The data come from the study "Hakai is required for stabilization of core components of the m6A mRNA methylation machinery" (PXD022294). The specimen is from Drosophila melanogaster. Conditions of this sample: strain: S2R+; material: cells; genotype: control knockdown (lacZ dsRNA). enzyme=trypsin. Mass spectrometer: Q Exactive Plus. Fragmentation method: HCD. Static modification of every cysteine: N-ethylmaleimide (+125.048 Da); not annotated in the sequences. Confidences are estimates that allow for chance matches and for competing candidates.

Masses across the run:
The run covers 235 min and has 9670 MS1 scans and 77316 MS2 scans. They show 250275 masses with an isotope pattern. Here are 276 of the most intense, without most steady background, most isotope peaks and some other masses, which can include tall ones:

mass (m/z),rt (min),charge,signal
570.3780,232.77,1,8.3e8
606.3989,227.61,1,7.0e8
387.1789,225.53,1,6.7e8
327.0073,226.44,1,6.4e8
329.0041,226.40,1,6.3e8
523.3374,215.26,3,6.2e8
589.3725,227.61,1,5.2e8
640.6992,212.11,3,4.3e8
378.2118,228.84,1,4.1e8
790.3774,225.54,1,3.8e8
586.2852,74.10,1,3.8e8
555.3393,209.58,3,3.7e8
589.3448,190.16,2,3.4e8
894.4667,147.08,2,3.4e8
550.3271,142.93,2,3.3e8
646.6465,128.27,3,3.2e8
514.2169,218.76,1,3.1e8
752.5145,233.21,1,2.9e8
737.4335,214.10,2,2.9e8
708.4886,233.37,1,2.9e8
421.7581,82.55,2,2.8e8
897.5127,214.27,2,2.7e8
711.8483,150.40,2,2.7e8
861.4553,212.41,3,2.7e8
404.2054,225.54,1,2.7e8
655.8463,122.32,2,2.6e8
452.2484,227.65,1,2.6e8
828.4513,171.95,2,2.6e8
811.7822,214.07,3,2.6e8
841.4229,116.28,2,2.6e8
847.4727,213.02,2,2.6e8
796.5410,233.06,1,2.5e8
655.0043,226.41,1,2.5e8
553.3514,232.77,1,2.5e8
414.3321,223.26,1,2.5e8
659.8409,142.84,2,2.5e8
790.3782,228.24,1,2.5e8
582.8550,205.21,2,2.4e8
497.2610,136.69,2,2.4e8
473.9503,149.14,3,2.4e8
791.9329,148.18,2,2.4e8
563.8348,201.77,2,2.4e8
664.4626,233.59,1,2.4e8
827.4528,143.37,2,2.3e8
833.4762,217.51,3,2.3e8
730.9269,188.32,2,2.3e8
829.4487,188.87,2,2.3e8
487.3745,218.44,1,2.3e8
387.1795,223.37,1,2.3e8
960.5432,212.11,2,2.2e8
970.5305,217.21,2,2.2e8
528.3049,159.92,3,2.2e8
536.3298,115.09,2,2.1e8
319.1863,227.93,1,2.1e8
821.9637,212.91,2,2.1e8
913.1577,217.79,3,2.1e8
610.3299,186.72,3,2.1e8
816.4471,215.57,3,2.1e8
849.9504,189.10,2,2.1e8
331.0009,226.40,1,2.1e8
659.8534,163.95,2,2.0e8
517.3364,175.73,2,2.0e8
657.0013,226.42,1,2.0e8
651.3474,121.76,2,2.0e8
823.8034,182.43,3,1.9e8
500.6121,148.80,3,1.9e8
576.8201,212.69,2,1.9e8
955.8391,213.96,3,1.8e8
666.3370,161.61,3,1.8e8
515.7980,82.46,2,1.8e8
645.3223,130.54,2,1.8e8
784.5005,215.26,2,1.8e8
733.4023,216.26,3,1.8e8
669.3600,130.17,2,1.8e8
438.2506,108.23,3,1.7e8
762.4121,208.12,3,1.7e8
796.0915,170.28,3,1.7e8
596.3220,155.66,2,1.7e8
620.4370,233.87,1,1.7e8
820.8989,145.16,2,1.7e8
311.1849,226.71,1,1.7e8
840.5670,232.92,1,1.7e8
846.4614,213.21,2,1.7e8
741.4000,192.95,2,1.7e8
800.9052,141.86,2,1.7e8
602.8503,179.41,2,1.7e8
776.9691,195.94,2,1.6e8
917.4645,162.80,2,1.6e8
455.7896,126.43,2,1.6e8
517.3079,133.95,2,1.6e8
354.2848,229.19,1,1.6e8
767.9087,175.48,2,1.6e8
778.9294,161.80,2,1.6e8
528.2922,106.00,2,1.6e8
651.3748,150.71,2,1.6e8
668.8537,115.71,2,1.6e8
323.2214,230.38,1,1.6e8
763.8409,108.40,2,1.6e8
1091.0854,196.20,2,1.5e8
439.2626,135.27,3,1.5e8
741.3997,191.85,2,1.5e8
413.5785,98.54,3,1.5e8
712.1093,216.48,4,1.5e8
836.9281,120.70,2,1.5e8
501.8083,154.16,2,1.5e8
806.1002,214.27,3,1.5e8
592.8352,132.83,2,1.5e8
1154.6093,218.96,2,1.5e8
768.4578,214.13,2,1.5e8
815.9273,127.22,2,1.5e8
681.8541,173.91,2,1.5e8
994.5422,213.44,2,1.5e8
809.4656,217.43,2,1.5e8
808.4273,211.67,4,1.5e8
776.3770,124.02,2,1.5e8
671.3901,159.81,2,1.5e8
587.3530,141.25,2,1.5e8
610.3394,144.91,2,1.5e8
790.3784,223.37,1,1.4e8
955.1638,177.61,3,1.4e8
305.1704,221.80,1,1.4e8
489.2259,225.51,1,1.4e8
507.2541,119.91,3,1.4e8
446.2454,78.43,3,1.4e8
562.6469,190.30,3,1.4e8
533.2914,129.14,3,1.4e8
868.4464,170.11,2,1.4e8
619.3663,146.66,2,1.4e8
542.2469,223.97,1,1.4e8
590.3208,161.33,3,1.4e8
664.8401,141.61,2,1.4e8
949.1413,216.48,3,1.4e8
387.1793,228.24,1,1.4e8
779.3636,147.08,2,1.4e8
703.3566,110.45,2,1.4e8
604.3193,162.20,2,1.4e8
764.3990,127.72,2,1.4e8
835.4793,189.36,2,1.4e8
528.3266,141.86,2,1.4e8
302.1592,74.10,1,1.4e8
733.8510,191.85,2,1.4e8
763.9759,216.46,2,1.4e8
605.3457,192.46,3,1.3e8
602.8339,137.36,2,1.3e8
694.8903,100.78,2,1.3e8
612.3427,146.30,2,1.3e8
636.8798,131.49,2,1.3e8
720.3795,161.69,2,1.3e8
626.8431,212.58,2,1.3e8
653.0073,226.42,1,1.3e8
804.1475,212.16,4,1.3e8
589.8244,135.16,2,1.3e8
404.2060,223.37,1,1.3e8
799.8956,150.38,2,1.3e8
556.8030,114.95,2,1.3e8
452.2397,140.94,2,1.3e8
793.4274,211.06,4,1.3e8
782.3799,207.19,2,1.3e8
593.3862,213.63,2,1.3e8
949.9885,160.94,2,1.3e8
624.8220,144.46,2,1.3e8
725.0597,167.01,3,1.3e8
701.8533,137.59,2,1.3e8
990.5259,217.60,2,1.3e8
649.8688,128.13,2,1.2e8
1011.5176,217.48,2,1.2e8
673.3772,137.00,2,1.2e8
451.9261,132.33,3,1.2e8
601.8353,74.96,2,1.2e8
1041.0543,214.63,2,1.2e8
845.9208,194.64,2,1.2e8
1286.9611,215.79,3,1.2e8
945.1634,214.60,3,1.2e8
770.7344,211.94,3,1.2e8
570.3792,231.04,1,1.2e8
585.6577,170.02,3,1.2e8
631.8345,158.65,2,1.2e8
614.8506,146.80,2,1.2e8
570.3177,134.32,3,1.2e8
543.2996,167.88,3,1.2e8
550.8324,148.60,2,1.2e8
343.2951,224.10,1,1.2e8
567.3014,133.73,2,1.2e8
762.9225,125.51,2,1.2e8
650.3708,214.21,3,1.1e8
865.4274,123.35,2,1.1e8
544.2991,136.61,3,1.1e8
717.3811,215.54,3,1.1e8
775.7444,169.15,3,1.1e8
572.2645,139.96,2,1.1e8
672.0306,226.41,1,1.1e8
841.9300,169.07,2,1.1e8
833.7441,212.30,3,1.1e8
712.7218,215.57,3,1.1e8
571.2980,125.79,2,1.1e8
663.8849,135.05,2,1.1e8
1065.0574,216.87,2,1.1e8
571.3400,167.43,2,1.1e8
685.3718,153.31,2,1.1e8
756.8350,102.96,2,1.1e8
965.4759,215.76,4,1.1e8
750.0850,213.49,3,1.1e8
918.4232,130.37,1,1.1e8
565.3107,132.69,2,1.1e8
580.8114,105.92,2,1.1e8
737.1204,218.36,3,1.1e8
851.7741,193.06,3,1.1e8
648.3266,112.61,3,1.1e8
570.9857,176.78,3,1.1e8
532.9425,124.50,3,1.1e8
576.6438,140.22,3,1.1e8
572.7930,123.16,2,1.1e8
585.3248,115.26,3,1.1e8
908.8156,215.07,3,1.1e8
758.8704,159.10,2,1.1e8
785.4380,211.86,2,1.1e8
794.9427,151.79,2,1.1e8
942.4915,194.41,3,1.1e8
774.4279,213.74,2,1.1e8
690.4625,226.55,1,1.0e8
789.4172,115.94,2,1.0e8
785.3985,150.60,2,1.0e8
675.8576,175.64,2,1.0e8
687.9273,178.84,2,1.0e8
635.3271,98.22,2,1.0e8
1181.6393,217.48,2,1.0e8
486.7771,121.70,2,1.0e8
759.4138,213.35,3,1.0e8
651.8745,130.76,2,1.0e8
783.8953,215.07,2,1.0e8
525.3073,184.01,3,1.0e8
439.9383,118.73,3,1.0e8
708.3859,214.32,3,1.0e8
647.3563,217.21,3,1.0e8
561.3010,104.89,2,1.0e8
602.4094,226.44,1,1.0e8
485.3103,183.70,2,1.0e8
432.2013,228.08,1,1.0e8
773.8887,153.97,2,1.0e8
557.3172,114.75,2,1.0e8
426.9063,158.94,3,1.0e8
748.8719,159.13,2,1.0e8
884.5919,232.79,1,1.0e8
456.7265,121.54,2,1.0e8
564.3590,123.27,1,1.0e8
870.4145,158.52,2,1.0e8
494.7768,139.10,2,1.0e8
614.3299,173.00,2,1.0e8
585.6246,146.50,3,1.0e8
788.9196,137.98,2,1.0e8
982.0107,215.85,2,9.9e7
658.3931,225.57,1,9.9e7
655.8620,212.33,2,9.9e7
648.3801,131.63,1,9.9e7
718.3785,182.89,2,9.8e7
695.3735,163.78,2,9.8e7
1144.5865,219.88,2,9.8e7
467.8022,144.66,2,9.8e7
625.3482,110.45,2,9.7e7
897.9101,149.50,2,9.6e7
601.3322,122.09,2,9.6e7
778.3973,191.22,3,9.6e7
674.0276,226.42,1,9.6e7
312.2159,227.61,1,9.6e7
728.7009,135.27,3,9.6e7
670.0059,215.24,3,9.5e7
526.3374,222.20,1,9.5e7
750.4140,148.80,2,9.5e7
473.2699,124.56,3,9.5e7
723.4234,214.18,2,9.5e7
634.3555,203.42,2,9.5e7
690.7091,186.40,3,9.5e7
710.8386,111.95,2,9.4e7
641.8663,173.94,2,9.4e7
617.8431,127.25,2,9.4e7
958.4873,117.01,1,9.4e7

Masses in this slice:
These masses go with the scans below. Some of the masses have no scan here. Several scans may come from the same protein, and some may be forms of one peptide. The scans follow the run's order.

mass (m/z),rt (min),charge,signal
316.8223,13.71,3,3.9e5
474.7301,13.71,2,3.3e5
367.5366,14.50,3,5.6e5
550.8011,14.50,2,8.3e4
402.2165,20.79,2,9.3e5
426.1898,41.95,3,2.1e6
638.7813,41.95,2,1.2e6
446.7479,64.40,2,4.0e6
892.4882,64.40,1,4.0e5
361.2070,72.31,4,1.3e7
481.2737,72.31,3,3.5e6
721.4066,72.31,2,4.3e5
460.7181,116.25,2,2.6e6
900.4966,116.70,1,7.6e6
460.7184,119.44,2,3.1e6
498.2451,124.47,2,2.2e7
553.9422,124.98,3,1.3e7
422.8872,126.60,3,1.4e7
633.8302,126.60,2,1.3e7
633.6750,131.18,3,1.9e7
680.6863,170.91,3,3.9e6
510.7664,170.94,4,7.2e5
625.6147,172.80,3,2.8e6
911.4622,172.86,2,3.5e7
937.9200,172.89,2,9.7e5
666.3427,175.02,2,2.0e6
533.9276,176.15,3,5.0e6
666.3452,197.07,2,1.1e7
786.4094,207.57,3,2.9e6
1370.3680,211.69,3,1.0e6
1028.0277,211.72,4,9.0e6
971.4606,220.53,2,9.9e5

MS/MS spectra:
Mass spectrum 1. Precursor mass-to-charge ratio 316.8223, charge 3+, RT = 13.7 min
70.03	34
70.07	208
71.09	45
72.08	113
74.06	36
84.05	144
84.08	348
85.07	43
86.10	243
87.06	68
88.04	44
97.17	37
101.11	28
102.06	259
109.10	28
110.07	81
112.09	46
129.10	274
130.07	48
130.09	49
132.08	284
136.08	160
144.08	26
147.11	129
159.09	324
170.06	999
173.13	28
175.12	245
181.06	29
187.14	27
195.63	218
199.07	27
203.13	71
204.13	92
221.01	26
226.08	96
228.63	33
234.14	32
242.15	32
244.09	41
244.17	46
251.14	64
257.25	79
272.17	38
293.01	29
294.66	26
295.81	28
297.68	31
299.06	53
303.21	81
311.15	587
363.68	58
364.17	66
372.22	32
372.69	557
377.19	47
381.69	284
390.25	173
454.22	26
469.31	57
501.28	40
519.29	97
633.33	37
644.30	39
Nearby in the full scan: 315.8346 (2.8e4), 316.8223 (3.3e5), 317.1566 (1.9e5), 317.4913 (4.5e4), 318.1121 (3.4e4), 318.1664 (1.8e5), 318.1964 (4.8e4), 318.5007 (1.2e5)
Labelled peaks:
m/z 175.12: y1+ +R
m/z 303.21: y2+ +K
m/z 390.25: y3+ +S
m/z 195.63: y3++
m/z 519.29: y4+ +E
m/z 633.33: y5+ +N
m/z 381.69: y6++ +E
m/z 501.28: y4-H2O+
m/z 251.14: y4-H2O++
m/z 372.69: y6-H2O++
m/z 311.15: prec-NH3+++
m/z 84.05: immonium E-H2O
m/z 84.08: immonium K-NH3
m/z 87.06: immonium N
m/z 101.11: immonium K
m/z 102.06: immonium E
m/z 112.09: immonium R-NH3
m/z 159.09: immonium W
Peptide call: WENESKR
Confidence in the match: near certain

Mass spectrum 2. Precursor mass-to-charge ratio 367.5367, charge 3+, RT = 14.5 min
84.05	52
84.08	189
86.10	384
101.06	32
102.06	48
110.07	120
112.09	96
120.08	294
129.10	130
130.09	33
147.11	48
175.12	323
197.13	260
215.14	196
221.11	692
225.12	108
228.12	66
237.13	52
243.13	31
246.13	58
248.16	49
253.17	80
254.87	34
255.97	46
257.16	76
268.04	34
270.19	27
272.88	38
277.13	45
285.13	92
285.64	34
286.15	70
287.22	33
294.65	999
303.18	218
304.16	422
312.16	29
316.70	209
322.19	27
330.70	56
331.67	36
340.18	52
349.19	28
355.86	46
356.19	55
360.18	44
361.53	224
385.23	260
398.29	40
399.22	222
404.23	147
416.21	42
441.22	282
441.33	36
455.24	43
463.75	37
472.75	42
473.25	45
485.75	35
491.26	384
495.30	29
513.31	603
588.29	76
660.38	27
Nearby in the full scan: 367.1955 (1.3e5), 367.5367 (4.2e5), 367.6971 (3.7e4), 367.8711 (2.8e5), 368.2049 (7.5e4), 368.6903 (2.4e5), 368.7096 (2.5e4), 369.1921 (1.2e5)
Labelled peaks:
m/z 175.12: y1+ +R
m/z 304.16: y2+ +E
m/z 441.22: y3+ +H
m/z 221.11: y3++
m/z 588.29: y4+ +F
m/z 294.65: y4++
m/z 416.21: y6++ +KD
m/z 270.19: b2+ +LR
m/z 398.29: b3+ +K
m/z 513.31: b4+ +D
m/z 257.16: b4++
m/z 660.38: b5+ +F
m/z 330.70: b5++
m/z 399.22: b6++ +H
m/z 463.75: b7++ +E
m/z 286.15: y2-H2O+
m/z 285.64: y4-H2O++
m/z 485.75: y7-NH3++
m/z 253.17: b2-NH3+
m/z 495.30: b4-H2O+
m/z 248.16: b4-H2O++
m/z 455.24: b7-NH3++
m/z 361.53: prec-H2O+++
m/z 285.13: internal FH
m/z 84.05: immonium E-H2O
m/z 84.08: immonium K-NH3
m/z 86.10: immonium L/I
m/z 102.06: immonium E
m/z 110.07: immonium H
m/z 112.09: immonium R-NH3
m/z 120.08: immonium F
Peptide call: LRKDFHER
Confidence in the match: near certain

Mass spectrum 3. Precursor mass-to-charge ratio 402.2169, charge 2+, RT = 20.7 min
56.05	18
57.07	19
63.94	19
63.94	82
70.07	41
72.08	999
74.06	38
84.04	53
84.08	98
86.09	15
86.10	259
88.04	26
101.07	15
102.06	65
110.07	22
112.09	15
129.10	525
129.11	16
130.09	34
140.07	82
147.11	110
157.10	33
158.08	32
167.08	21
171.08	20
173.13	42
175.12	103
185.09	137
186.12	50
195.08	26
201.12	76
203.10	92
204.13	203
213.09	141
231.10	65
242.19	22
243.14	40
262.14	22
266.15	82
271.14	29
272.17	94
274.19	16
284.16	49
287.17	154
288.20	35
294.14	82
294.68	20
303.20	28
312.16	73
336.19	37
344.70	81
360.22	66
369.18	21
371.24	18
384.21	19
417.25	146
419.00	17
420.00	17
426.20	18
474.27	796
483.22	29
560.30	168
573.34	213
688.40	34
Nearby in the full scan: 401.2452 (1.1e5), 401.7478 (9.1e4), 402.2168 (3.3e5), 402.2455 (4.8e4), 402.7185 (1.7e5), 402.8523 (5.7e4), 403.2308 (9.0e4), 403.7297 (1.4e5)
Labelled peaks:
m/z 147.11: y1+ +K
m/z 204.13: y2+ +G
m/z 303.20: y3+ +V
m/z 360.22: y4+ +G
m/z 417.25: y5+ +G
m/z 474.27: y6+ +G
m/z 573.34: y7+ +V
m/z 287.17: y7++
m/z 231.10: b2+ +ET
m/z 129.10: y1-H2O+
m/z 130.09: y1-NH3+
m/z 186.12: y2-H2O+
m/z 213.09: b2-H2O+
m/z 312.16: b3-H2O+
m/z 369.18: b4-H2O+
m/z 426.20: b5-H2O+
m/z 483.22: b6-H2O+
m/z 102.06: a1+
m/z 203.10: a2+
m/z 157.10: internal VG
m/z 173.13: internal TV-CO
m/z 201.12: internal TV
m/z 271.14: internal VGGG
m/z 72.08: immonium V
m/z 74.06: immonium T
m/z 84.04: immonium E-H2O
m/z 84.08: immonium K-NH3
Peptide call: ETVGGGVGK
Confidence in the match: near certain

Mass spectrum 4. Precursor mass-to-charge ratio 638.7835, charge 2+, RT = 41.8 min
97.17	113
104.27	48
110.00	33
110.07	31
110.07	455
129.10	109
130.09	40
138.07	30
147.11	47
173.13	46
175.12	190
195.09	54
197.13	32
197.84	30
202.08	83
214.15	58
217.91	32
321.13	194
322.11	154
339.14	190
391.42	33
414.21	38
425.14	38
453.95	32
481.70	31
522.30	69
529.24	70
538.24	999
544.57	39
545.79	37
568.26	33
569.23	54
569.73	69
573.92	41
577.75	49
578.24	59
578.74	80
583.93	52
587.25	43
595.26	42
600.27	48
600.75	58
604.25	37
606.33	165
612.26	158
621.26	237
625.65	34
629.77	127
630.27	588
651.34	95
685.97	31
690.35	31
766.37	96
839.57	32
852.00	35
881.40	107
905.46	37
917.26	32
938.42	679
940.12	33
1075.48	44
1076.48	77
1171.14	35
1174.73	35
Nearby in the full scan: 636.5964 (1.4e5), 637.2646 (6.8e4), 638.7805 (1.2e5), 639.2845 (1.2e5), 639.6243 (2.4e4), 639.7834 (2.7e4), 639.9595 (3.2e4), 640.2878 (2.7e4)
Labelled peaks:
m/z 175.12: y1+ +R
m/z 522.30: y4+ +TFV
m/z 651.34: y5+ +E
m/z 766.37: y6+ +D
m/z 881.40: y7+ +D
m/z 938.42: y8+ +G
m/z 1075.48: y9+ +H
m/z 538.24: y9++
m/z 595.26: y10++ +N
m/z 202.08: b2+ +SN
m/z 339.14: b3+ +H
m/z 529.24: y9-H2O++
m/z 321.13: b3-H2O+
m/z 322.11: b3-NH3+
m/z 629.77: prec-H2O++
m/z 630.27: prec-NH3++
m/z 195.09: internal HG
m/z 425.14: internal HGDD
m/z 110.07: immonium H
Peptide call: SNHGDDETFVR
Confidence in the match: near certain

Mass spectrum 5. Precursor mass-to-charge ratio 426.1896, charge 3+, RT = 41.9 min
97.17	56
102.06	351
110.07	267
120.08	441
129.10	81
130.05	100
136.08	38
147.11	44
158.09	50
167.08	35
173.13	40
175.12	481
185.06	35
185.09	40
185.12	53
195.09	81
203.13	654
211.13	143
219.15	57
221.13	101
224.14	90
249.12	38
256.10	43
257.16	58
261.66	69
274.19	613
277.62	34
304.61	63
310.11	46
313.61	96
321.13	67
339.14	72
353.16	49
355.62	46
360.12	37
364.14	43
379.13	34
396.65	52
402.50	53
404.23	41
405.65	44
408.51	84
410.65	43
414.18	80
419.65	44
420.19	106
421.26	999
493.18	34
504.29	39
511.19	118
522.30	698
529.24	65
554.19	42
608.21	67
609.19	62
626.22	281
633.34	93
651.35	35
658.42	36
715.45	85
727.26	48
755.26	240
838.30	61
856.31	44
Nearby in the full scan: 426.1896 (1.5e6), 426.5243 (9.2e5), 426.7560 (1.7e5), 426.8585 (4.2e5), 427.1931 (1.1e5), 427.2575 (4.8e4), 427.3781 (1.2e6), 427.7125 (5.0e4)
Same neutral mass as scan 4, in a different charge state and at about the same time. Recurring here: scan 4's b3+, y1+, y4+ and y5+.
Labelled peaks:
m/z 175.12: y1+ +R
m/z 274.19: y2+ +V
m/z 421.26: y3+ +F
m/z 211.13: y3++
m/z 522.30: y4+ +T
m/z 261.66: y4++
m/z 651.35: y5+ +E
m/z 339.14: b3+ +SNH
m/z 511.19: b5+ +GD
m/z 256.10: b5++
m/z 626.22: b6+ +D
m/z 313.61: b6++
m/z 755.26: b7+ +E
m/z 856.31: b8+ +T
m/z 158.09: y1-NH3+
m/z 257.16: y2-NH3+
m/z 404.23: y3-NH3+
m/z 504.29: y4-H2O+
m/z 633.34: y5-H2O+
m/z 529.24: y9-H2O++
m/z 185.06: b2-NH3+
m/z 321.13: b3-H2O+
m/z 379.13: b4-NH3+
m/z 493.18: b5-H2O+
m/z 608.21: b6-H2O+
m/z 609.19: b6-NH3+
m/z 304.61: b6-H2O++
m/z 838.30: b8-H2O+
m/z 419.65: b8-H2O++
m/z 727.26: a7+
m/z 420.19: prec-H2O+++
m/z 195.09: internal HG
m/z 221.13: internal TF-CO
m/z 249.12: internal TF
m/z 310.11: internal HGD
m/z 102.06: immonium E
m/z 110.07: immonium H
m/z 120.08: immonium F
Peptide call: SNHGDDETFVR
Confidence in the match: near certain

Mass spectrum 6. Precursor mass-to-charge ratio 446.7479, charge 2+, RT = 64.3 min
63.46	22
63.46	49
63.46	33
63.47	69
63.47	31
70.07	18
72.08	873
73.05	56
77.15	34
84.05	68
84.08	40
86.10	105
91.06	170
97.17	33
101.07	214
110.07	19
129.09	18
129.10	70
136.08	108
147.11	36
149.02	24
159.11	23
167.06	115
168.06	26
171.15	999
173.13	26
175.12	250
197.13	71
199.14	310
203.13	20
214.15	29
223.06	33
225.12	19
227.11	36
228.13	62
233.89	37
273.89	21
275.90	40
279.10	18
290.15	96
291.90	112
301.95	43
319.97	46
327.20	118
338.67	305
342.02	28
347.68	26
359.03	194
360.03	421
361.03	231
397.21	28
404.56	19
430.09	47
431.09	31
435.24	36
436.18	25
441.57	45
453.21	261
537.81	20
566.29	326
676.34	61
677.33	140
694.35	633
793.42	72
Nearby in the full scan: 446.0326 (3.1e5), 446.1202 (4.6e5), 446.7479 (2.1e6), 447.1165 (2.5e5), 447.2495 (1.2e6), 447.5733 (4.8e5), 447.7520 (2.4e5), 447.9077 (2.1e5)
Labelled peaks:
m/z 175.12: y1+ +R
m/z 290.15: y2+ +D
m/z 453.21: y3+ +Y
m/z 566.29: y4+ +I
m/z 694.35: y5+ +Q
m/z 347.68: y5++
m/z 793.42: y6+ +V
m/z 397.21: y6++
m/z 199.14: b2+ +VV
m/z 327.20: b3+ +Q
m/z 436.18: y3-NH3+
m/z 676.34: y5-H2O+
m/z 677.33: y5-NH3+
m/z 338.67: y5-H2O++
m/z 171.15: a2+
m/z 228.13: internal VQ
m/z 279.10: internal YD
m/z 72.08: immonium V
m/z 84.05: immonium Q-NH3
m/z 86.10: immonium L/I
m/z 101.07: immonium Q
m/z 136.08: immonium Y
Peptide call: VVQIYDR
Confidence in the match: near certain

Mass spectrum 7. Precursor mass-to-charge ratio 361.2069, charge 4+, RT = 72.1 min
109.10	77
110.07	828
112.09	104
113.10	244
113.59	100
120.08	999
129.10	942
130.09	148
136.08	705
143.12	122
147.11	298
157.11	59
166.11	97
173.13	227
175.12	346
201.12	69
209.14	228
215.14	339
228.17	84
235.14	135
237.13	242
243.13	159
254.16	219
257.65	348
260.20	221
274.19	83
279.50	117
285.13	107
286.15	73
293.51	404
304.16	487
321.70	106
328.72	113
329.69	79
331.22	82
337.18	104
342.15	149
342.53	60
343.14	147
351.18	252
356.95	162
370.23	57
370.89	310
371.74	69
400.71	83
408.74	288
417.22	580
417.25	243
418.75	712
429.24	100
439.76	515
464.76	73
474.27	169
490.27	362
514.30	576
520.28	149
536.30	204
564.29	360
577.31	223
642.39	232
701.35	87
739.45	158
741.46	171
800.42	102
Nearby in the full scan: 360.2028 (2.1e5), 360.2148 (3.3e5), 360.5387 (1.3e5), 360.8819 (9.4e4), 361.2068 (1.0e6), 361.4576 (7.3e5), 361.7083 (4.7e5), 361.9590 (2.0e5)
Labelled peaks:
m/z 175.12: y1+ +R
m/z 304.16: y2+ +E
m/z 417.25: y3+ +L
m/z 514.30: y4+ +P
m/z 257.65: y4++
m/z 642.39: y5+ +K
m/z 321.70: y5++
m/z 741.46: y6+ +V
m/z 439.76: y7++ +H
m/z 293.51: y7+++
m/z 429.24: y10+++ +PYF
m/z 254.16: b2+ +RP
m/z 417.22: b3+ +Y
m/z 564.29: b4+ +F
m/z 701.35: b5+ +H
m/z 351.18: b5++
m/z 800.42: b6+ +V
m/z 400.71: b6++
m/z 464.76: b7++ +K
m/z 342.53: b8+++ +P
m/z 157.11: y1-H2O+
m/z 286.15: y2-H2O+
m/z 237.13: b2-NH3+
m/z 536.30: a4+
m/z 356.95: prec-NH3++++
m/z 215.14: internal LE-CO
m/z 228.17: internal VK
m/z 243.13: internal LE
m/z 285.13: internal FH
m/z 110.07: immonium H
m/z 112.09: immonium R-NH3
m/z 120.08: immonium F
m/z 136.08: immonium Y
Peptide call: RPYFHVKPLER
Confidence in the match: near certain

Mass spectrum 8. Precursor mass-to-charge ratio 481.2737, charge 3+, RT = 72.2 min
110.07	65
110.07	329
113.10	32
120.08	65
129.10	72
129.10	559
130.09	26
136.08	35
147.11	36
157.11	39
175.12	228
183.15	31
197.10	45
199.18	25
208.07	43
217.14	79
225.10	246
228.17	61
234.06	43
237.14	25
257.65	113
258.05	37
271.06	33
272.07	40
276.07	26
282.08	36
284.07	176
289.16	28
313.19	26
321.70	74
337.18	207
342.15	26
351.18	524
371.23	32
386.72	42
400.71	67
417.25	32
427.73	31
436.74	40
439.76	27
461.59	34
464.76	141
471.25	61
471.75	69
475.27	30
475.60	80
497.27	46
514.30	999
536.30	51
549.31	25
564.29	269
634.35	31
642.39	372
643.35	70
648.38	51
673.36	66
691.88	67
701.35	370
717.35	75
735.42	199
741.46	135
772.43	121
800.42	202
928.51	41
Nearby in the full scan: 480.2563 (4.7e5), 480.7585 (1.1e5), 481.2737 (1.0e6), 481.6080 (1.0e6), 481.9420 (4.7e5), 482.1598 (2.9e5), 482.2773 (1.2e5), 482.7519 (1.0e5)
The same neutral mass as scan 7, in a different charge state and at about the same time. Shared peaks include that scan's y1+, y3+, y4+, y4++, y5+, y5++, y6+ and y7++.
Labelled peaks:
m/z 175.12: y1+ +R
m/z 417.25: y3+ +LE
m/z 514.30: y4+ +P
m/z 257.65: y4++
m/z 642.39: y5+ +K
m/z 321.70: y5++
m/z 741.46: y6+ +V
m/z 371.23: y6++
m/z 439.76: y7++ +H
m/z 564.29: b4+
m/z 701.35: b5+ +H
m/z 351.18: b5++
m/z 800.42: b6+ +V
m/z 400.71: b6++
m/z 928.51: b7+ +K
m/z 464.76: b7++
m/z 634.35: b10++ +PLE
m/z 157.11: y1-H2O+
m/z 497.27: y4-NH3+
m/z 313.19: y5-NH3++
m/z 237.14: b2-NH3+
m/z 536.30: a4+
m/z 673.36: a5+
m/z 772.43: a6+
m/z 475.27: prec-H2O+++
m/z 475.60: prec-NH3+++
m/z 228.17: internal VK
m/z 110.07: immonium H
m/z 120.08: immonium F
m/z 136.08: immonium Y
Peptide call: RPYFHVKPLER
Confidence in the match: near certain

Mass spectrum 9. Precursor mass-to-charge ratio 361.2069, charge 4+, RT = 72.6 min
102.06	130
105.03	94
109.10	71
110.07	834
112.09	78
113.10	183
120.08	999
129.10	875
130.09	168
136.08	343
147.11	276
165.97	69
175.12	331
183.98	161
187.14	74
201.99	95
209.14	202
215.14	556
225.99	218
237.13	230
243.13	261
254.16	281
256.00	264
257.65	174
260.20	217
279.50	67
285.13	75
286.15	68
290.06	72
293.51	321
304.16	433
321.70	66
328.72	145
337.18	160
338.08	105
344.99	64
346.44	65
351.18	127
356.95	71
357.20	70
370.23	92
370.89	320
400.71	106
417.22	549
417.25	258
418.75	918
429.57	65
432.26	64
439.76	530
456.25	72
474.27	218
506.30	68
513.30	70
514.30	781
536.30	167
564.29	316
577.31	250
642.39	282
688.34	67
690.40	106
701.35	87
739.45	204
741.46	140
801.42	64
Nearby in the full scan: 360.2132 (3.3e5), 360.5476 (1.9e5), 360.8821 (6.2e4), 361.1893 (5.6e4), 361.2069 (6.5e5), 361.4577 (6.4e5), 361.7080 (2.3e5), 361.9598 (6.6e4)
The same precursor as scan 7 and at about the same time. The peaks in common include scan 7's y3+, y4+, y4++, y5+, y5++, y6+, y7++ and y7+++.
Labelled peaks:
m/z 175.12: y1+ +R
m/z 304.16: y2+ +E
m/z 417.25: y3+ +L
m/z 514.30: y4+ +P
m/z 257.65: y4++
m/z 642.39: y5+ +K
m/z 321.70: y5++
m/z 741.46: y6+ +V
m/z 439.76: y7++ +H
m/z 293.51: y7+++
m/z 254.16: b2+ +RP
m/z 417.22: b3+ +Y
m/z 564.29: b4+ +F
m/z 701.35: b5+ +H
m/z 351.18: b5++
m/z 400.71: b6++ +V
m/z 286.15: y2-H2O+
m/z 237.13: b2-NH3+
m/z 456.25: b7-NH3++
m/z 536.30: a4+
m/z 356.95: prec-NH3++++
m/z 215.14: internal LE-CO
m/z 243.13: internal LE
m/z 285.13: internal FH
m/z 102.06: immonium E
m/z 110.07: immonium H
m/z 112.09: immonium R-NH3
m/z 120.08: immonium F
m/z 136.08: immonium Y
m/z 357.20: prec-NH3++++ isotope
Peptide call: RPYFHVKPLER
Confidence in the match: near certain

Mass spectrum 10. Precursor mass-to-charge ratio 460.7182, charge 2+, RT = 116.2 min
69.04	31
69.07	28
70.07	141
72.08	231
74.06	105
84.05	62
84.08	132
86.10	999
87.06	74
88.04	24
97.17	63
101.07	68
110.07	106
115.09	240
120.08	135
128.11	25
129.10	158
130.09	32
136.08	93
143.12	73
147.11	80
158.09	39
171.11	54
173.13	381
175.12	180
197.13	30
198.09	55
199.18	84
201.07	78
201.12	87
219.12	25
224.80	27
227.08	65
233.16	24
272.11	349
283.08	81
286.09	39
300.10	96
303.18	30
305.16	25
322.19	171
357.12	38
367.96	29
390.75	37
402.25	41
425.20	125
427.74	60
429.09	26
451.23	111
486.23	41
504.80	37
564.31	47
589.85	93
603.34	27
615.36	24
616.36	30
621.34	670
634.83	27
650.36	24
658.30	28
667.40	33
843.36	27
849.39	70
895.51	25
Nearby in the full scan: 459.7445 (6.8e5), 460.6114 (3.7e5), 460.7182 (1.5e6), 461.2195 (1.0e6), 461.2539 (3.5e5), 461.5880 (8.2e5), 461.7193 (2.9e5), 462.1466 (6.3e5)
Labelled peaks:
m/z 175.12: y1+ +R
m/z 322.19: y2+ +F
m/z 451.23: y3+ +E
m/z 564.31: y4+ +L
m/z 621.34: y5+ +G
m/z 849.39: y6+ +C
m/z 425.20: y6++
m/z 300.10: b2+ +AC
m/z 357.12: b3+ +G
m/z 158.09: y1-NH3+
m/z 305.16: y2-NH3+
m/z 272.11: a2+
m/z 143.12: internal GL-CO
m/z 171.11: internal GL
m/z 286.09: internal CG
m/z 84.05: immonium E-H2O
m/z 86.10: immonium L/I
m/z 120.08: immonium F
Peptide call: ACGLEFR
Confidence in the match: near certain

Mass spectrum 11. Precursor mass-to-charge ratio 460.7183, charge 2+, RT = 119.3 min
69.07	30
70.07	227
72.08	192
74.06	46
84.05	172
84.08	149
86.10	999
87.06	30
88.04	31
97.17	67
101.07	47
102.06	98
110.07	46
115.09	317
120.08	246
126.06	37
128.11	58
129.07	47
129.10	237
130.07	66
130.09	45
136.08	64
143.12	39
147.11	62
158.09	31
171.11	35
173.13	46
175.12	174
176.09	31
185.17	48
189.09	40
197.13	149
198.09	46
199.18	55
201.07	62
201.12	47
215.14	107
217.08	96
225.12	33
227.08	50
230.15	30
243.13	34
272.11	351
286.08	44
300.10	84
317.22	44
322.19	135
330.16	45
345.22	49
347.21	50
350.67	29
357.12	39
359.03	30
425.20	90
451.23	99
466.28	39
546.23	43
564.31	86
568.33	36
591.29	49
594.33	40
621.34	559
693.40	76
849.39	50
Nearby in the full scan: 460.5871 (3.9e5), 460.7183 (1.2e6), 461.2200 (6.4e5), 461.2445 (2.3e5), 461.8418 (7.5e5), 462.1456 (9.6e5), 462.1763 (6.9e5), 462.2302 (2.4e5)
Same precursor as scan 10, but 3 min later. Shared peaks include scan 10's b3+, y1+, y2+, y3+, y4+, y5+, y6+ and y6++.
Labelled peaks:
m/z 175.12: y1+ +R
m/z 322.19: y2+ +F
m/z 451.23: y3+ +E
m/z 564.31: y4+ +L
m/z 621.34: y5+ +G
m/z 849.39: y6+ +C
m/z 425.20: y6++
m/z 300.10: b2+ +AC
m/z 357.12: b3+ +G
m/z 158.09: y1-NH3+
m/z 272.11: a2+
m/z 143.12: internal GL-CO
m/z 171.11: internal GL
m/z 215.14: internal LE-CO
m/z 225.12: internal LE-H2O
m/z 243.13: internal LE
m/z 286.08: internal CG
m/z 84.05: immonium E-H2O
m/z 86.10: immonium L/I
m/z 102.06: immonium E
m/z 120.08: immonium F
Peptide call: ACGLEFR
Confidence in the match: near certain

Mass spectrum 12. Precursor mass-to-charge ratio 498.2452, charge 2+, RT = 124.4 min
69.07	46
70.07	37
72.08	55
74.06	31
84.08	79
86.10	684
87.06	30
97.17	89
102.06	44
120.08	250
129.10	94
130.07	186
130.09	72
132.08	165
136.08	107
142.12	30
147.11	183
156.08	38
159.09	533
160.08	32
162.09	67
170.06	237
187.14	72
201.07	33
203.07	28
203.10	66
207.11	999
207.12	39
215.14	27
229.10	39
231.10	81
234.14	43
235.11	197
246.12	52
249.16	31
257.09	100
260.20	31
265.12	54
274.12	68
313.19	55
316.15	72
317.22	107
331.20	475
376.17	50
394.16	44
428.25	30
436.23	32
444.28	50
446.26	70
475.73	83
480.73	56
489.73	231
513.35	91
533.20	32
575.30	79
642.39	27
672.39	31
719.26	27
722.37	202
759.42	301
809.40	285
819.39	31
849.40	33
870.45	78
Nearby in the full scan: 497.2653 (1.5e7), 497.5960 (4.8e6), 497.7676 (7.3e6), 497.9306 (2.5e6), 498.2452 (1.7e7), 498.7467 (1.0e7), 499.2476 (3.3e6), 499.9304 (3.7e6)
Labelled peaks:
m/z 147.11: y1+ +K
m/z 260.20: y2+ +I
m/z 317.22: y3+ +G
m/z 446.26: y4+ +E
m/z 575.30: y5+ +E
m/z 722.37: y6+ +F
m/z 809.40: y7+ +S
m/z 274.12: b2+ +WS
m/z 129.10: y1-H2O+
m/z 130.09: y1-NH3+
m/z 428.25: y4-H2O+
m/z 246.12: a2+
m/z 489.73: prec-NH3++
m/z 84.08: immonium K-NH3
m/z 86.10: immonium L/I
m/z 102.06: immonium E
m/z 120.08: immonium F
m/z 159.09: immonium W
Peptide call: WSFEEGIK
Confidence in the match: near certain
Probably co-isolated: SFSDLLPSK (2+, m/z 497.27): y2+ 234.14, b2+ 235.11, y3+ 331.20, y4+ 444.28, y6+ 672.39, y7+ 759.42

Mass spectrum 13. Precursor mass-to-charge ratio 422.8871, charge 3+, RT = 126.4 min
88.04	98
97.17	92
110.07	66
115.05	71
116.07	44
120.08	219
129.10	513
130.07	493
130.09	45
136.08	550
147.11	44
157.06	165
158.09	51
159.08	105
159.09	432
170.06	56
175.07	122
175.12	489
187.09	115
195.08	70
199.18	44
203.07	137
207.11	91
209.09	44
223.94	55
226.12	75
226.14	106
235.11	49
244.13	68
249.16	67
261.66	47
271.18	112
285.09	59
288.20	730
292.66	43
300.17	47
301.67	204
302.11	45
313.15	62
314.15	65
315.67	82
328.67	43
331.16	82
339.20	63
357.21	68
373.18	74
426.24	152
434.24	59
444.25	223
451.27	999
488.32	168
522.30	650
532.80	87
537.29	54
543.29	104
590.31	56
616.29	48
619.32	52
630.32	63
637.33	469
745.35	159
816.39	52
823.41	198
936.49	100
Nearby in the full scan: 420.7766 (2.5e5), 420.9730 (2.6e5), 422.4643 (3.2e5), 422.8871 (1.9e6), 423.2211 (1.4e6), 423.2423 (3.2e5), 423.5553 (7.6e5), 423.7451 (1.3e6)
Labelled peaks:
m/z 175.12: y1+ +R
m/z 288.20: y2+ +I
m/z 451.27: y3+ +Y
m/z 226.14: y3++
m/z 522.30: y4+ +A
m/z 261.66: y4++
m/z 637.33: y5+ +D
m/z 823.41: y6+ +W
m/z 936.49: y7+ +L
m/z 532.80: y8++ +K
m/z 590.31: y9++ +D
m/z 203.07: b2+ +SD
m/z 331.16: b3+ +K
m/z 444.25: b4+ +L
m/z 630.32: b5+ +W
m/z 315.67: b5++
m/z 745.35: b6+ +D
m/z 373.18: b6++
m/z 816.39: b7+ +A
m/z 158.09: y1-NH3+
m/z 271.18: y2-NH3+
m/z 434.24: y3-NH3+
m/z 619.32: y5-H2O+
m/z 313.15: b3-H2O+
m/z 426.24: b4-H2O+
m/z 175.07: a2+
m/z 207.11: internal AY-CO
m/z 235.11: internal AY
m/z 244.13: internal DK
m/z 300.17: internal LW
m/z 302.11: internal WD
m/z 357.21: internal DKL
m/z 543.29: internal DKLW
m/z 88.04: immonium D
m/z 136.08: immonium Y
m/z 159.09: immonium W
Peptide call: SDKLWDAYIR
Confidence in the match: near certain

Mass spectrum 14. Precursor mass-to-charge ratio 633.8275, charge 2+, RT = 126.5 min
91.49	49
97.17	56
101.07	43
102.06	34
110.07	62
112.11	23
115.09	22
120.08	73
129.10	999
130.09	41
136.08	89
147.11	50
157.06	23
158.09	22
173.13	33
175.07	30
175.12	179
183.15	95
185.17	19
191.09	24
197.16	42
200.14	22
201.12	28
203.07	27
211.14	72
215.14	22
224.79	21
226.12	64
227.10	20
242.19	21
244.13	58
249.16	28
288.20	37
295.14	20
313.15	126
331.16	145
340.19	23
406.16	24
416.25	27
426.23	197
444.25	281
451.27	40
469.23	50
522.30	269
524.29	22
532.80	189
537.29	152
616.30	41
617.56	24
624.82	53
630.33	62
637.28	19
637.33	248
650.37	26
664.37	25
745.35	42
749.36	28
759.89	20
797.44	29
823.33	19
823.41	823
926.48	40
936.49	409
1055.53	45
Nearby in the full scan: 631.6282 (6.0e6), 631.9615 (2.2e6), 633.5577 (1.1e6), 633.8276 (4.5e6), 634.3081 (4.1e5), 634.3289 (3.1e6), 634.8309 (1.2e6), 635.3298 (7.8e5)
Same neutral mass as scan 13, at another charge and at about the same time. The peaks in common include scan 13's y1+, y2+, y3+, y4+, y5+, y6+, y7+ and y8++.
Labelled peaks:
m/z 175.12: y1+ +R
m/z 288.20: y2+ +I
m/z 451.27: y3+ +Y
m/z 522.30: y4+ +A
m/z 637.33: y5+ +D
m/z 823.41: y6+ +W
m/z 936.49: y7+ +L
m/z 532.80: y8++ +K
m/z 203.07: b2+ +SD
m/z 331.16: b3+ +K
m/z 444.25: b4+ +L
m/z 630.33: b5+ +W
m/z 745.35: b6+ +D
m/z 158.09: y1-NH3+
m/z 524.29: y8-NH3++
m/z 313.15: b3-H2O+
m/z 426.23: b4-H2O+
m/z 175.07: a2+
m/z 416.25: a4+
m/z 624.82: prec-H2O++
m/z 242.19: internal KL
m/z 244.13: internal DK
m/z 136.08: immonium Y
Peptide call: SDKLWDAYIR
Confidence in the match: near certain

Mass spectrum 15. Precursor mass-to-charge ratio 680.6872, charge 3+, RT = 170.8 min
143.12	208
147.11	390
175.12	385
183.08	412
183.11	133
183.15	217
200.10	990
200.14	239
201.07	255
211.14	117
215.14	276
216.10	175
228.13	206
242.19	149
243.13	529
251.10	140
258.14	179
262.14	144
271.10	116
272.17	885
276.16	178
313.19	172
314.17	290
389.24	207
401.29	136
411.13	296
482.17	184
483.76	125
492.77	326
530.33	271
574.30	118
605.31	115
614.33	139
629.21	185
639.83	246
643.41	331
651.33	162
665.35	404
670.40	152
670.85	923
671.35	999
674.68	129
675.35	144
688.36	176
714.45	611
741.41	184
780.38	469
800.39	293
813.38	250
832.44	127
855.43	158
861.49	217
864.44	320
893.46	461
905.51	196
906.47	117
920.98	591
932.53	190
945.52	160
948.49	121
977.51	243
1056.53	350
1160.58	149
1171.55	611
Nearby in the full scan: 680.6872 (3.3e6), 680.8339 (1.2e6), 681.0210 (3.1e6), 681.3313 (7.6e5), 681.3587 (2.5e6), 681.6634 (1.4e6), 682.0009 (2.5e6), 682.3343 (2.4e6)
Labelled peaks:
m/z 147.11: y1+ +K
m/z 276.16: y2+ +E
m/z 389.24: y3+ +I
m/z 665.35: y5+ +FE
m/z 780.38: y6+ +D
m/z 893.46: y7+ +L
m/z 1056.53: y8+ +Y
m/z 1171.55: y9+ +D
m/z 800.39: y12++ +NWK
m/z 864.44: y13++ +K
m/z 920.98: y14++ +L
m/z 614.33: y14+++
m/z 200.10: b2+ +AQ
m/z 313.19: b3+ +L
m/z 741.41: b6+ +KNW
m/z 492.77: b8++ +KD
m/z 574.30: b9++ +Y
m/z 688.36: b11++ +LD
m/z 258.14: y2-H2O+
m/z 855.43: y13-H2O++
m/z 183.08: b2-NH3+
m/z 483.76: b8-H2O++
m/z 674.68: prec-H2O+++
Peptide call: AQLKNWKDYLDFEIEK
Confidence in the match: near certain

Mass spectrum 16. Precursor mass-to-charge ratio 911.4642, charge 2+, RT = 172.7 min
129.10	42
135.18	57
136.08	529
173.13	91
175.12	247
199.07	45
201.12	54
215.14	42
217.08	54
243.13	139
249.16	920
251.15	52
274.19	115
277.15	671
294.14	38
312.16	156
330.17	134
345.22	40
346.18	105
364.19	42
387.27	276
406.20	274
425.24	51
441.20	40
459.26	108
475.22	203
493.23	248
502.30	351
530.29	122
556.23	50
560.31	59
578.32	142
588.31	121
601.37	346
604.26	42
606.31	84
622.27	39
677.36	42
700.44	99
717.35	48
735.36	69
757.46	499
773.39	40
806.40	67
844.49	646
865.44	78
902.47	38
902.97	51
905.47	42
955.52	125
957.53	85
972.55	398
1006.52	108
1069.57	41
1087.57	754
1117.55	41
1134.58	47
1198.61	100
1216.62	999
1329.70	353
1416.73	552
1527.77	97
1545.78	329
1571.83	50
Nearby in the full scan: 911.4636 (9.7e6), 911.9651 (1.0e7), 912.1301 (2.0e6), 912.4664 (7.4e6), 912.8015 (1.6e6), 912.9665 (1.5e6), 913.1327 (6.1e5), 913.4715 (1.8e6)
Labelled peaks:
m/z 175.12: y1+ +R
m/z 274.19: y2+ +V
m/z 387.27: y3+ +L
m/z 502.30: y4+ +D
m/z 601.37: y5+ +V
m/z 700.44: y6+ +V
m/z 757.46: y7+ +G
m/z 844.49: y8+ +S
m/z 972.55: y9+ +Q
m/z 1087.57: y10+ +D
m/z 1216.62: y11+ +E
m/z 1329.70: y12+ +L
m/z 1416.73: y13+ +S
m/z 1545.78: y14+ +E
m/z 773.39: y14++
m/z 277.15: b2+ +YL
m/z 406.20: b3+ +E
m/z 493.23: b4+ +S
m/z 606.31: b5+ +L
m/z 735.36: b6+ +E
m/z 955.52: y9-NH3+
m/z 1069.57: y10-H2O+
m/z 1198.61: y11-H2O+
m/z 1527.77: y14-H2O+
m/z 475.22: b4-H2O+
m/z 588.31: b5-H2O+
m/z 717.35: b6-H2O+
m/z 249.16: a2+
m/z 578.32: a5+
m/z 173.13: internal SL-CO
m/z 199.07: internal ES-H2O
m/z 201.12: internal SL
m/z 215.14: internal LE-CO
m/z 217.08: internal ES
m/z 243.13: internal LE
m/z 312.16: internal LES-H2O
m/z 330.17: internal LES
m/z 136.08: immonium Y
Peptide call: YLESLEDQSGVVDLVR
Confidence in the match: near certain

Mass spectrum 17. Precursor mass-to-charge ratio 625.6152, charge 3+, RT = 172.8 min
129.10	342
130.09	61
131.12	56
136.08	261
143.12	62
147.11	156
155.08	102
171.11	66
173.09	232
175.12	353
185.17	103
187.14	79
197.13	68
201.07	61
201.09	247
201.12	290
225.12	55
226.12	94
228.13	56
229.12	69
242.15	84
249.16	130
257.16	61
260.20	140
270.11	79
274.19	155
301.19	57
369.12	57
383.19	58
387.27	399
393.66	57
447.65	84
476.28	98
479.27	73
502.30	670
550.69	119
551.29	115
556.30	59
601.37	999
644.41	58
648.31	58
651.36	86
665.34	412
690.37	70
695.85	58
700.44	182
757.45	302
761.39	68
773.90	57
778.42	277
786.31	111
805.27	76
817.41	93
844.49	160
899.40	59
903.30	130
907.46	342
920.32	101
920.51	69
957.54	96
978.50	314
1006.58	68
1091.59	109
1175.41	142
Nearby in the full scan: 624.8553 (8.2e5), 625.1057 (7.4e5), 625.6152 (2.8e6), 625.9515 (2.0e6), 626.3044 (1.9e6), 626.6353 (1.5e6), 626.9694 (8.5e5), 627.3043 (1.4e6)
Compared with scan 16, this peptide measures about 52.91 Da heavier. Recurring here: scan 16's y1+, y2+, y3+, y4+, y5+, y6+, y7+ and y8+.
Labelled peaks:
m/z 175.12: y1+ +R
m/z 274.19: y2+ +V
m/z 387.27: y3+ +L
m/z 502.30: y4+ +D
m/z 601.37: y5+ +V
m/z 301.19: y5++
m/z 700.44: y6+ +V
m/z 757.45: y7+ +G
m/z 844.49: y8+ +S
m/z 903.30: b7+
m/z 1175.41: b10+ +QSG
m/z 257.16: y2-NH3+
m/z 249.16: a2+
m/z 201.12: internal SL
m/z 229.12: internal DL
m/z 136.08: immonium Y
Peptide call: YLESLEDQSGVVDLVR with an iron(III) ion in place of three protons (+52.911 Da); the site is not settled
Confidence in the match: very likely

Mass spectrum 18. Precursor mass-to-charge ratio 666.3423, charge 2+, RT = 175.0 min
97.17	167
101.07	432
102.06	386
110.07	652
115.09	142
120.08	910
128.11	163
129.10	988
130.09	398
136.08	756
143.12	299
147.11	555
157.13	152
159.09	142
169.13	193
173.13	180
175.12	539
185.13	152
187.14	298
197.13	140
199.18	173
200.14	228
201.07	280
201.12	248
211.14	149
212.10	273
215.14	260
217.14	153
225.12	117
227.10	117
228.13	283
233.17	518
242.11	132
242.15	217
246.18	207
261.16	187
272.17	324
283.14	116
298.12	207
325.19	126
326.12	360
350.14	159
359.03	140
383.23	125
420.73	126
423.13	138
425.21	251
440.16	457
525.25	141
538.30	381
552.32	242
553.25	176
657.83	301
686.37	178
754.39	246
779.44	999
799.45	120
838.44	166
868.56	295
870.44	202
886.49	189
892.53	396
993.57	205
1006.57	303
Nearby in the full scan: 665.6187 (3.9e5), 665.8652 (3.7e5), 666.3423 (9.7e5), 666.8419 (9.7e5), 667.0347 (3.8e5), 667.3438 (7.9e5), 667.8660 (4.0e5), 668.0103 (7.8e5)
Labelled peaks:
m/z 175.12: y1+ +R
m/z 425.21: y3+ +SY
m/z 538.30: y4+ +L
m/z 779.44: y6+ +LQ
m/z 892.53: y7+ +L
m/z 1006.57: y8+ +N
m/z 552.32: y9++ +P
m/z 326.12: b2+ +CP
m/z 440.16: b3+ +N
m/z 553.25: b4+ +L
m/z 423.13: b3-NH3+
m/z 201.07: a1+
m/z 298.12: a2+
m/z 525.25: a4+
m/z 657.83: prec-NH3++
m/z 325.19: internal PNL
m/z 101.07: immonium Q
m/z 136.08: immonium Y
Peptide call: CPNLLQLSYR
Confidence in the match: near certain

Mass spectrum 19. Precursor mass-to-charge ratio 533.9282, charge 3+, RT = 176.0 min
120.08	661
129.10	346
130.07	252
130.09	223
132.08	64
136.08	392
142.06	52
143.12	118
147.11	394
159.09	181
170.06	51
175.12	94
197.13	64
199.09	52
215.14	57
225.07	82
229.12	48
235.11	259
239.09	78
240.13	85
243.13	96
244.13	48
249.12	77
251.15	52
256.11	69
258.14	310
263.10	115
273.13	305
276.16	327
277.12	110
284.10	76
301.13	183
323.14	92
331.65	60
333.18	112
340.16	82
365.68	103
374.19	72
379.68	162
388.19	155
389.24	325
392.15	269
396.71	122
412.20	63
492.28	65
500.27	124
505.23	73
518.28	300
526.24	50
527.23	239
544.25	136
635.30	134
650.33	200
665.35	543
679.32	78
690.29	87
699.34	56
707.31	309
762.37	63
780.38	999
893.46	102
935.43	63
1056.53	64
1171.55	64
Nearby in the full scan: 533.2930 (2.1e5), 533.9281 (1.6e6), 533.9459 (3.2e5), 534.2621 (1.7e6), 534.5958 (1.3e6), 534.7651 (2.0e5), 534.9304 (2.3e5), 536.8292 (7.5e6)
Compared with scan 15, this peptide measures about 440.28 Da lighter. Shared peaks include scan 15's y1+, y2+, y3+, y5+, y6+, y7+, y8+ and y9+. Moved by the same mass: that scan's b6+ to 301.13 (b2+ here).
Labelled peaks:
m/z 147.11: y1+ +K
m/z 276.16: y2+ +E
m/z 389.24: y3+ +I
m/z 518.28: y4+ +E
m/z 665.35: y5+ +F
m/z 333.18: y5++
m/z 780.38: y6+ +D
m/z 893.46: y7+ +L
m/z 1056.53: y8+ +Y
m/z 1171.55: y9+ +D
m/z 650.33: y10++ +K
m/z 301.13: b2+ +NW
m/z 544.25: b4+ +KD
m/z 707.31: b5+ +Y
m/z 935.43: b7+ +LD
m/z 129.10: y1-H2O+
m/z 130.09: y1-NH3+
m/z 258.14: y2-H2O+
m/z 500.27: y4-H2O+
m/z 762.37: y6-H2O+
m/z 284.10: b2-NH3+
m/z 412.20: b3-NH3+
m/z 526.24: b4-H2O+
m/z 527.23: b4-NH3+
m/z 690.29: b5-NH3+
m/z 273.13: a2+
m/z 679.32: a5+
m/z 215.14: internal EI-CO
m/z 229.12: internal LD
m/z 235.11: internal DF-CO
m/z 243.13: internal EI
m/z 244.13: internal KD
m/z 249.12: internal FE-CO
m/z 263.10: internal DF
m/z 277.12: internal FE
m/z 392.15: internal DFE
m/z 505.23: internal LDFE
m/z 120.08: immonium F
m/z 136.08: immonium Y
m/z 159.09: immonium W
Peptide call: NWKDYLDFEIEK
Confidence in the match: near certain

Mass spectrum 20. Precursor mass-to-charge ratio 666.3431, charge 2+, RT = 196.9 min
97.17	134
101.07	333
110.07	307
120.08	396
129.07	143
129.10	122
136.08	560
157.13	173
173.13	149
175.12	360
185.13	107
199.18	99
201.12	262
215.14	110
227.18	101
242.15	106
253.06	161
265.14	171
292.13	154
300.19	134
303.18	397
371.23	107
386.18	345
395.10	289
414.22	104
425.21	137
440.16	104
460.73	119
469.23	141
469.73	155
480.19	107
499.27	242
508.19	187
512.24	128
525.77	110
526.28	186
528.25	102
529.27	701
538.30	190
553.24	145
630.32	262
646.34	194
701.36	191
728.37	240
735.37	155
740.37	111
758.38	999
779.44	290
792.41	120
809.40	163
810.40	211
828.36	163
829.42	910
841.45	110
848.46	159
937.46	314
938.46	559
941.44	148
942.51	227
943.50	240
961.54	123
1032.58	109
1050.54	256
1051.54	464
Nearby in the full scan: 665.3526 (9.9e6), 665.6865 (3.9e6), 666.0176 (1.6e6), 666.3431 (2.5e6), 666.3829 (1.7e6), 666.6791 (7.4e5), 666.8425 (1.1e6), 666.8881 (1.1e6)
Same precursor as scan 18, but 22 min later. Shared peaks include scan 18's b3+, b4+, y1+, y3+, y4+ and y6+.
Labelled peaks:
m/z 175.12: y1+ +R
m/z 425.21: y3+ +SY
m/z 538.30: y4+ +L
m/z 779.44: y6+ +LQ
m/z 440.16: b3+ +CPN
m/z 553.24: b4+ +L
m/z 101.07: immonium Q
m/z 136.08: immonium Y
Peptide call: CPNLLQLSYR
Confidence in the match: very likely
Probably co-isolated: SLVALLVETQMK (2+, m/z 666.38): b2+ 201.12, b3+ 300.19, b4+ 371.23, y6+ 735.37, y7+ 848.46, y8+ 961.54, y9+ 1032.58

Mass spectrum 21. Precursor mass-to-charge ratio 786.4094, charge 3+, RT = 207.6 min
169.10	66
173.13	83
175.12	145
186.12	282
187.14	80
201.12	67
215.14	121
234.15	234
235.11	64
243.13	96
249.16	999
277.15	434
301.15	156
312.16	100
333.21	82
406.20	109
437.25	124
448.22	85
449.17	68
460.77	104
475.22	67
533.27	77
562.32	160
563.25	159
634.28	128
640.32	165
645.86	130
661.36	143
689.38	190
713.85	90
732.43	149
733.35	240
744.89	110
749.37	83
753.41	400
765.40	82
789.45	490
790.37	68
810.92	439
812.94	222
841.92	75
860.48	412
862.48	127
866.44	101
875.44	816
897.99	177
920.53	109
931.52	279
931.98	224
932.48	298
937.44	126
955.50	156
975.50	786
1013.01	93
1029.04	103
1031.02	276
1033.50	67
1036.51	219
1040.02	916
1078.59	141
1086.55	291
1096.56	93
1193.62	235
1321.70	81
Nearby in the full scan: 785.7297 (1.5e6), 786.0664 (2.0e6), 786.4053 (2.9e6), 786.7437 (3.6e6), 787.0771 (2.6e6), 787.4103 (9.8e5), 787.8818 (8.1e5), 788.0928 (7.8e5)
Labelled peaks:
m/z 175.12: y1+ +R
m/z 437.25: y3+ +VY
m/z 920.53: y7+
m/z 460.77: y7++
m/z 645.86: y11++
m/z 689.38: y12++ +S
m/z 753.41: y13++ +Q
m/z 810.92: y14++ +D
m/z 875.44: y15++ +E
m/z 931.98: y16++ +L
m/z 975.50: y17++ +S
m/z 1040.02: y18++ +E
m/z 1096.56: y19++ +L
m/z 277.15: b2+ +YL
m/z 406.20: b3+ +E
m/z 744.89: y13-NH3++
m/z 866.44: y15-H2O++
m/z 1031.02: y18-H2O++
m/z 475.22: b4-H2O+
m/z 249.16: a2+
m/z 173.13: internal SL-CO
m/z 201.12: internal SL
m/z 215.14: internal LE-CO
m/z 243.13: internal LE
m/z 932.48: y16++ isotope
Peptide call: YLESLEDQSGVVDLVRDVYR as its M+2 isotope
Confidence in the match: very likely

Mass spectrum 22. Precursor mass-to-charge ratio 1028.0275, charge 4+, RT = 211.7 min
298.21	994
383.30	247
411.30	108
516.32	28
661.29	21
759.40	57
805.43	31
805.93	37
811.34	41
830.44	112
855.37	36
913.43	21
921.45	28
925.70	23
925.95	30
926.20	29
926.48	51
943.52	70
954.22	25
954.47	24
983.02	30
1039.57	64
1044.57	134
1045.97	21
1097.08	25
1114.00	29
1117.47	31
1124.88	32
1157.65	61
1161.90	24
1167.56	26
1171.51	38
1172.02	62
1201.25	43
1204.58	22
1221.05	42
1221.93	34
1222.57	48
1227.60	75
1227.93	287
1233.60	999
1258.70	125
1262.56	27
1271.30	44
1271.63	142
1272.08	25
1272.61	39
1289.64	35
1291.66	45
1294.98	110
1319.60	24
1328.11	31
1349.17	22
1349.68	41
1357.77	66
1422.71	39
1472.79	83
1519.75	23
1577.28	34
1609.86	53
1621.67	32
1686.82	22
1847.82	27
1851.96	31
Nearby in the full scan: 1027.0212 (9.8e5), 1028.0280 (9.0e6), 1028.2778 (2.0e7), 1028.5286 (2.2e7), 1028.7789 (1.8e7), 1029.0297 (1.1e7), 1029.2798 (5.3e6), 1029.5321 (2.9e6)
Labelled peaks:
m/z 516.32: y4+
m/z 759.40: y6+ +NE
m/z 830.44: y7+ +A
m/z 943.52: y8+ +L
m/z 1044.57: y9+ +T
m/z 1157.65: y10+ +I
m/z 1258.70: y11+ +T
m/z 1357.77: y12+ +V
m/z 1472.79: y13+ +D
m/z 1609.86: y14+ +H
m/z 805.43: y14++
m/z 1851.96: y16+ +NQ
m/z 926.48: y16++
m/z 983.02: y17++ +I
m/z 1039.57: y18++ +L
m/z 1097.08: y19++ +D
m/z 1291.66: y22++ +NFQ
m/z 1349.17: y23++ +D
m/z 1422.71: y24++ +F
m/z 1519.75: y26++ +GH
m/z 1686.82: y29++ +GYN
m/z 1124.88: y29+++
m/z 1167.56: y30+++ +Q
m/z 1201.25: y31+++ +T
m/z 1233.60: y32+++ +P
m/z 1271.30: y33+++ +I
m/z 1294.98: y34+++ +A
m/z 298.21: b3+ +LLA
m/z 411.30: b4+ +I
m/z 383.30: a4+
m/z 661.29: internal PTQGYN
m/z 805.93: y14++ isotope
m/z 1271.63: y33+++ isotope
m/z 1349.68: y23++ isotope
Peptide call: LLAIPTQGYNGHFDNFQDLINQHDVTITLANEEVIR
Confidence in the match: near certain

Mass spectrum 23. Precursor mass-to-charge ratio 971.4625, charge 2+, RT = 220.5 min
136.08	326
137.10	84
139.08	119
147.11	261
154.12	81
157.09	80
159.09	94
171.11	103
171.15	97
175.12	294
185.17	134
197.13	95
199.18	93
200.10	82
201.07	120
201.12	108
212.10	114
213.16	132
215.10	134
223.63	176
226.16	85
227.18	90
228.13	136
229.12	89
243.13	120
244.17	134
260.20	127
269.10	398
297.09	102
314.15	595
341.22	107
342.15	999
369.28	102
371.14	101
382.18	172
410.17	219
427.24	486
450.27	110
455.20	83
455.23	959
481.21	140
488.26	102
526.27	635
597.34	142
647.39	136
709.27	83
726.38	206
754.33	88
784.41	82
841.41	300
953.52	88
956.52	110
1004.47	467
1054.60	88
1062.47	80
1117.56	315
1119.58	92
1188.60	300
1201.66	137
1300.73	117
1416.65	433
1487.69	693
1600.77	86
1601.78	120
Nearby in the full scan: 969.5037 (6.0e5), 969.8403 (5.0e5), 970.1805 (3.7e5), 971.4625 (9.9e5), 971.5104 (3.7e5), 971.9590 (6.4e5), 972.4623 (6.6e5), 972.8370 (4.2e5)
Labelled peaks:
m/z 147.11: y1+ +K
m/z 260.20: y2+ +L
m/z 450.27: y3+ +W(+3.99)
m/z 597.34: y4+ +F
m/z 726.38: y5+ +E
m/z 841.41: y6+ +D
m/z 1004.47: y7+ +Y
m/z 1117.56: y8+ +L
m/z 1188.60: y9+ +A
m/z 1416.65: y10+ +C
m/z 1487.69: y11+ +A
m/z 1600.77: y12+ +I
m/z 342.15: b2+ +CL
m/z 455.23: b3+ +I
m/z 526.27: b4+ +A
m/z 754.33: b5+ +C
m/z 201.07: a1+
m/z 314.15: a2+
m/z 427.24: a3+
m/z 199.18: internal LI-CO
m/z 227.18: internal LI
m/z 371.14: internal ACA
m/z 136.08: immonium Y
m/z 159.09: immonium W
m/z 1601.78: y12+ isotope
Peptide call: CLIACALYDEFW(+3.99)LK
Confidence in the match: very likely

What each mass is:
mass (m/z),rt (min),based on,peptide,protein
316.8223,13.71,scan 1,WENESKR,Prp39
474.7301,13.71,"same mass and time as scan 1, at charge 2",WENESKR,Prp39
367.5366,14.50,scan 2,LRKDFHER,Prp39
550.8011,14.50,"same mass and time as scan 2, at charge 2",LRKDFHER,Prp39
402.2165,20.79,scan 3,ETVGGGVGK,Prp39
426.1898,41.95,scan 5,SNHGDDETFVR,Prp39
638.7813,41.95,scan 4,SNHGDDETFVR,Prp39
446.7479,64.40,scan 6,VVQIYDR,Prp39
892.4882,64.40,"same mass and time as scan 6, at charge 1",VVQIYDR,Prp39
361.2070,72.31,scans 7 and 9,RPYFHVKPLER,Prp39
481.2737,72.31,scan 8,RPYFHVKPLER,Prp39
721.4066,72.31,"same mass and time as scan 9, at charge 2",RPYFHVKPLER,Prp39
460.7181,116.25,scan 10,ACGLEFR,Prp39
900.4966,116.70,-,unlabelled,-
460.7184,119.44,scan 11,ACGLEFR,Prp39
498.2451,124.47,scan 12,WSFEEGIK,Prp39
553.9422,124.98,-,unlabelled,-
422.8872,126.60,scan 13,SDKLWDAYIR,Prp39
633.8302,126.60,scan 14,SDKLWDAYIR,Prp39
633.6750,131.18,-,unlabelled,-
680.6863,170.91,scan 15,AQLKNWKDYLDFEIEK,Prp39
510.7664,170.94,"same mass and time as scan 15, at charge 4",AQLKNWKDYLDFEIEK,Prp39
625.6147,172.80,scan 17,"YLESLEDQSGVVDLVR and an iron(III) ion in place of three protons (+52.911 Da), position not fixed by the fragments",Prp39
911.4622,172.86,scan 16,YLESLEDQSGVVDLVR,Prp39
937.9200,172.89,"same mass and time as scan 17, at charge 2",YLESLEDQSGVVDLVR + an iron(III) ion in place of three protons (+52.911 Da) (site open),Prp39
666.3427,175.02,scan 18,CPNLLQLSYR,Prp39
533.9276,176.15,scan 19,NWKDYLDFEIEK,Prp39
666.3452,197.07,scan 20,CPNLLQLSYR,Prp39
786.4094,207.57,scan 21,YLESLEDQSGVVDLVRDVYR as its M+2 isotope,Prp39
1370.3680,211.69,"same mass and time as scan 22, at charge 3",LLAIPTQGYNGHFDNFQDLINQHDVTITLANEEVIR,Prp39
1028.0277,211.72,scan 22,LLAIPTQGYNGHFDNFQDLINQHDVTITLANEEVIR,Prp39
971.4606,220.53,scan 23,CLIACALYDEFW(+3.99)LK,Prp39

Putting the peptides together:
- Scans 1, 2, 3, 4, 5, 6, 7, 8, 9, 10, 11, 12, 13, 14, 15, 16, 17, 18, 19, 20, 21, 22 and 23: 16 peptides of Pre-mRNA-processing factor 39 (Prp39, Q7KRW8). These scans cover residues 459-469, 478-501, 505-555, 601-609, 684-718, 731-744, 748-767 and 808-817 of its 1066 residues.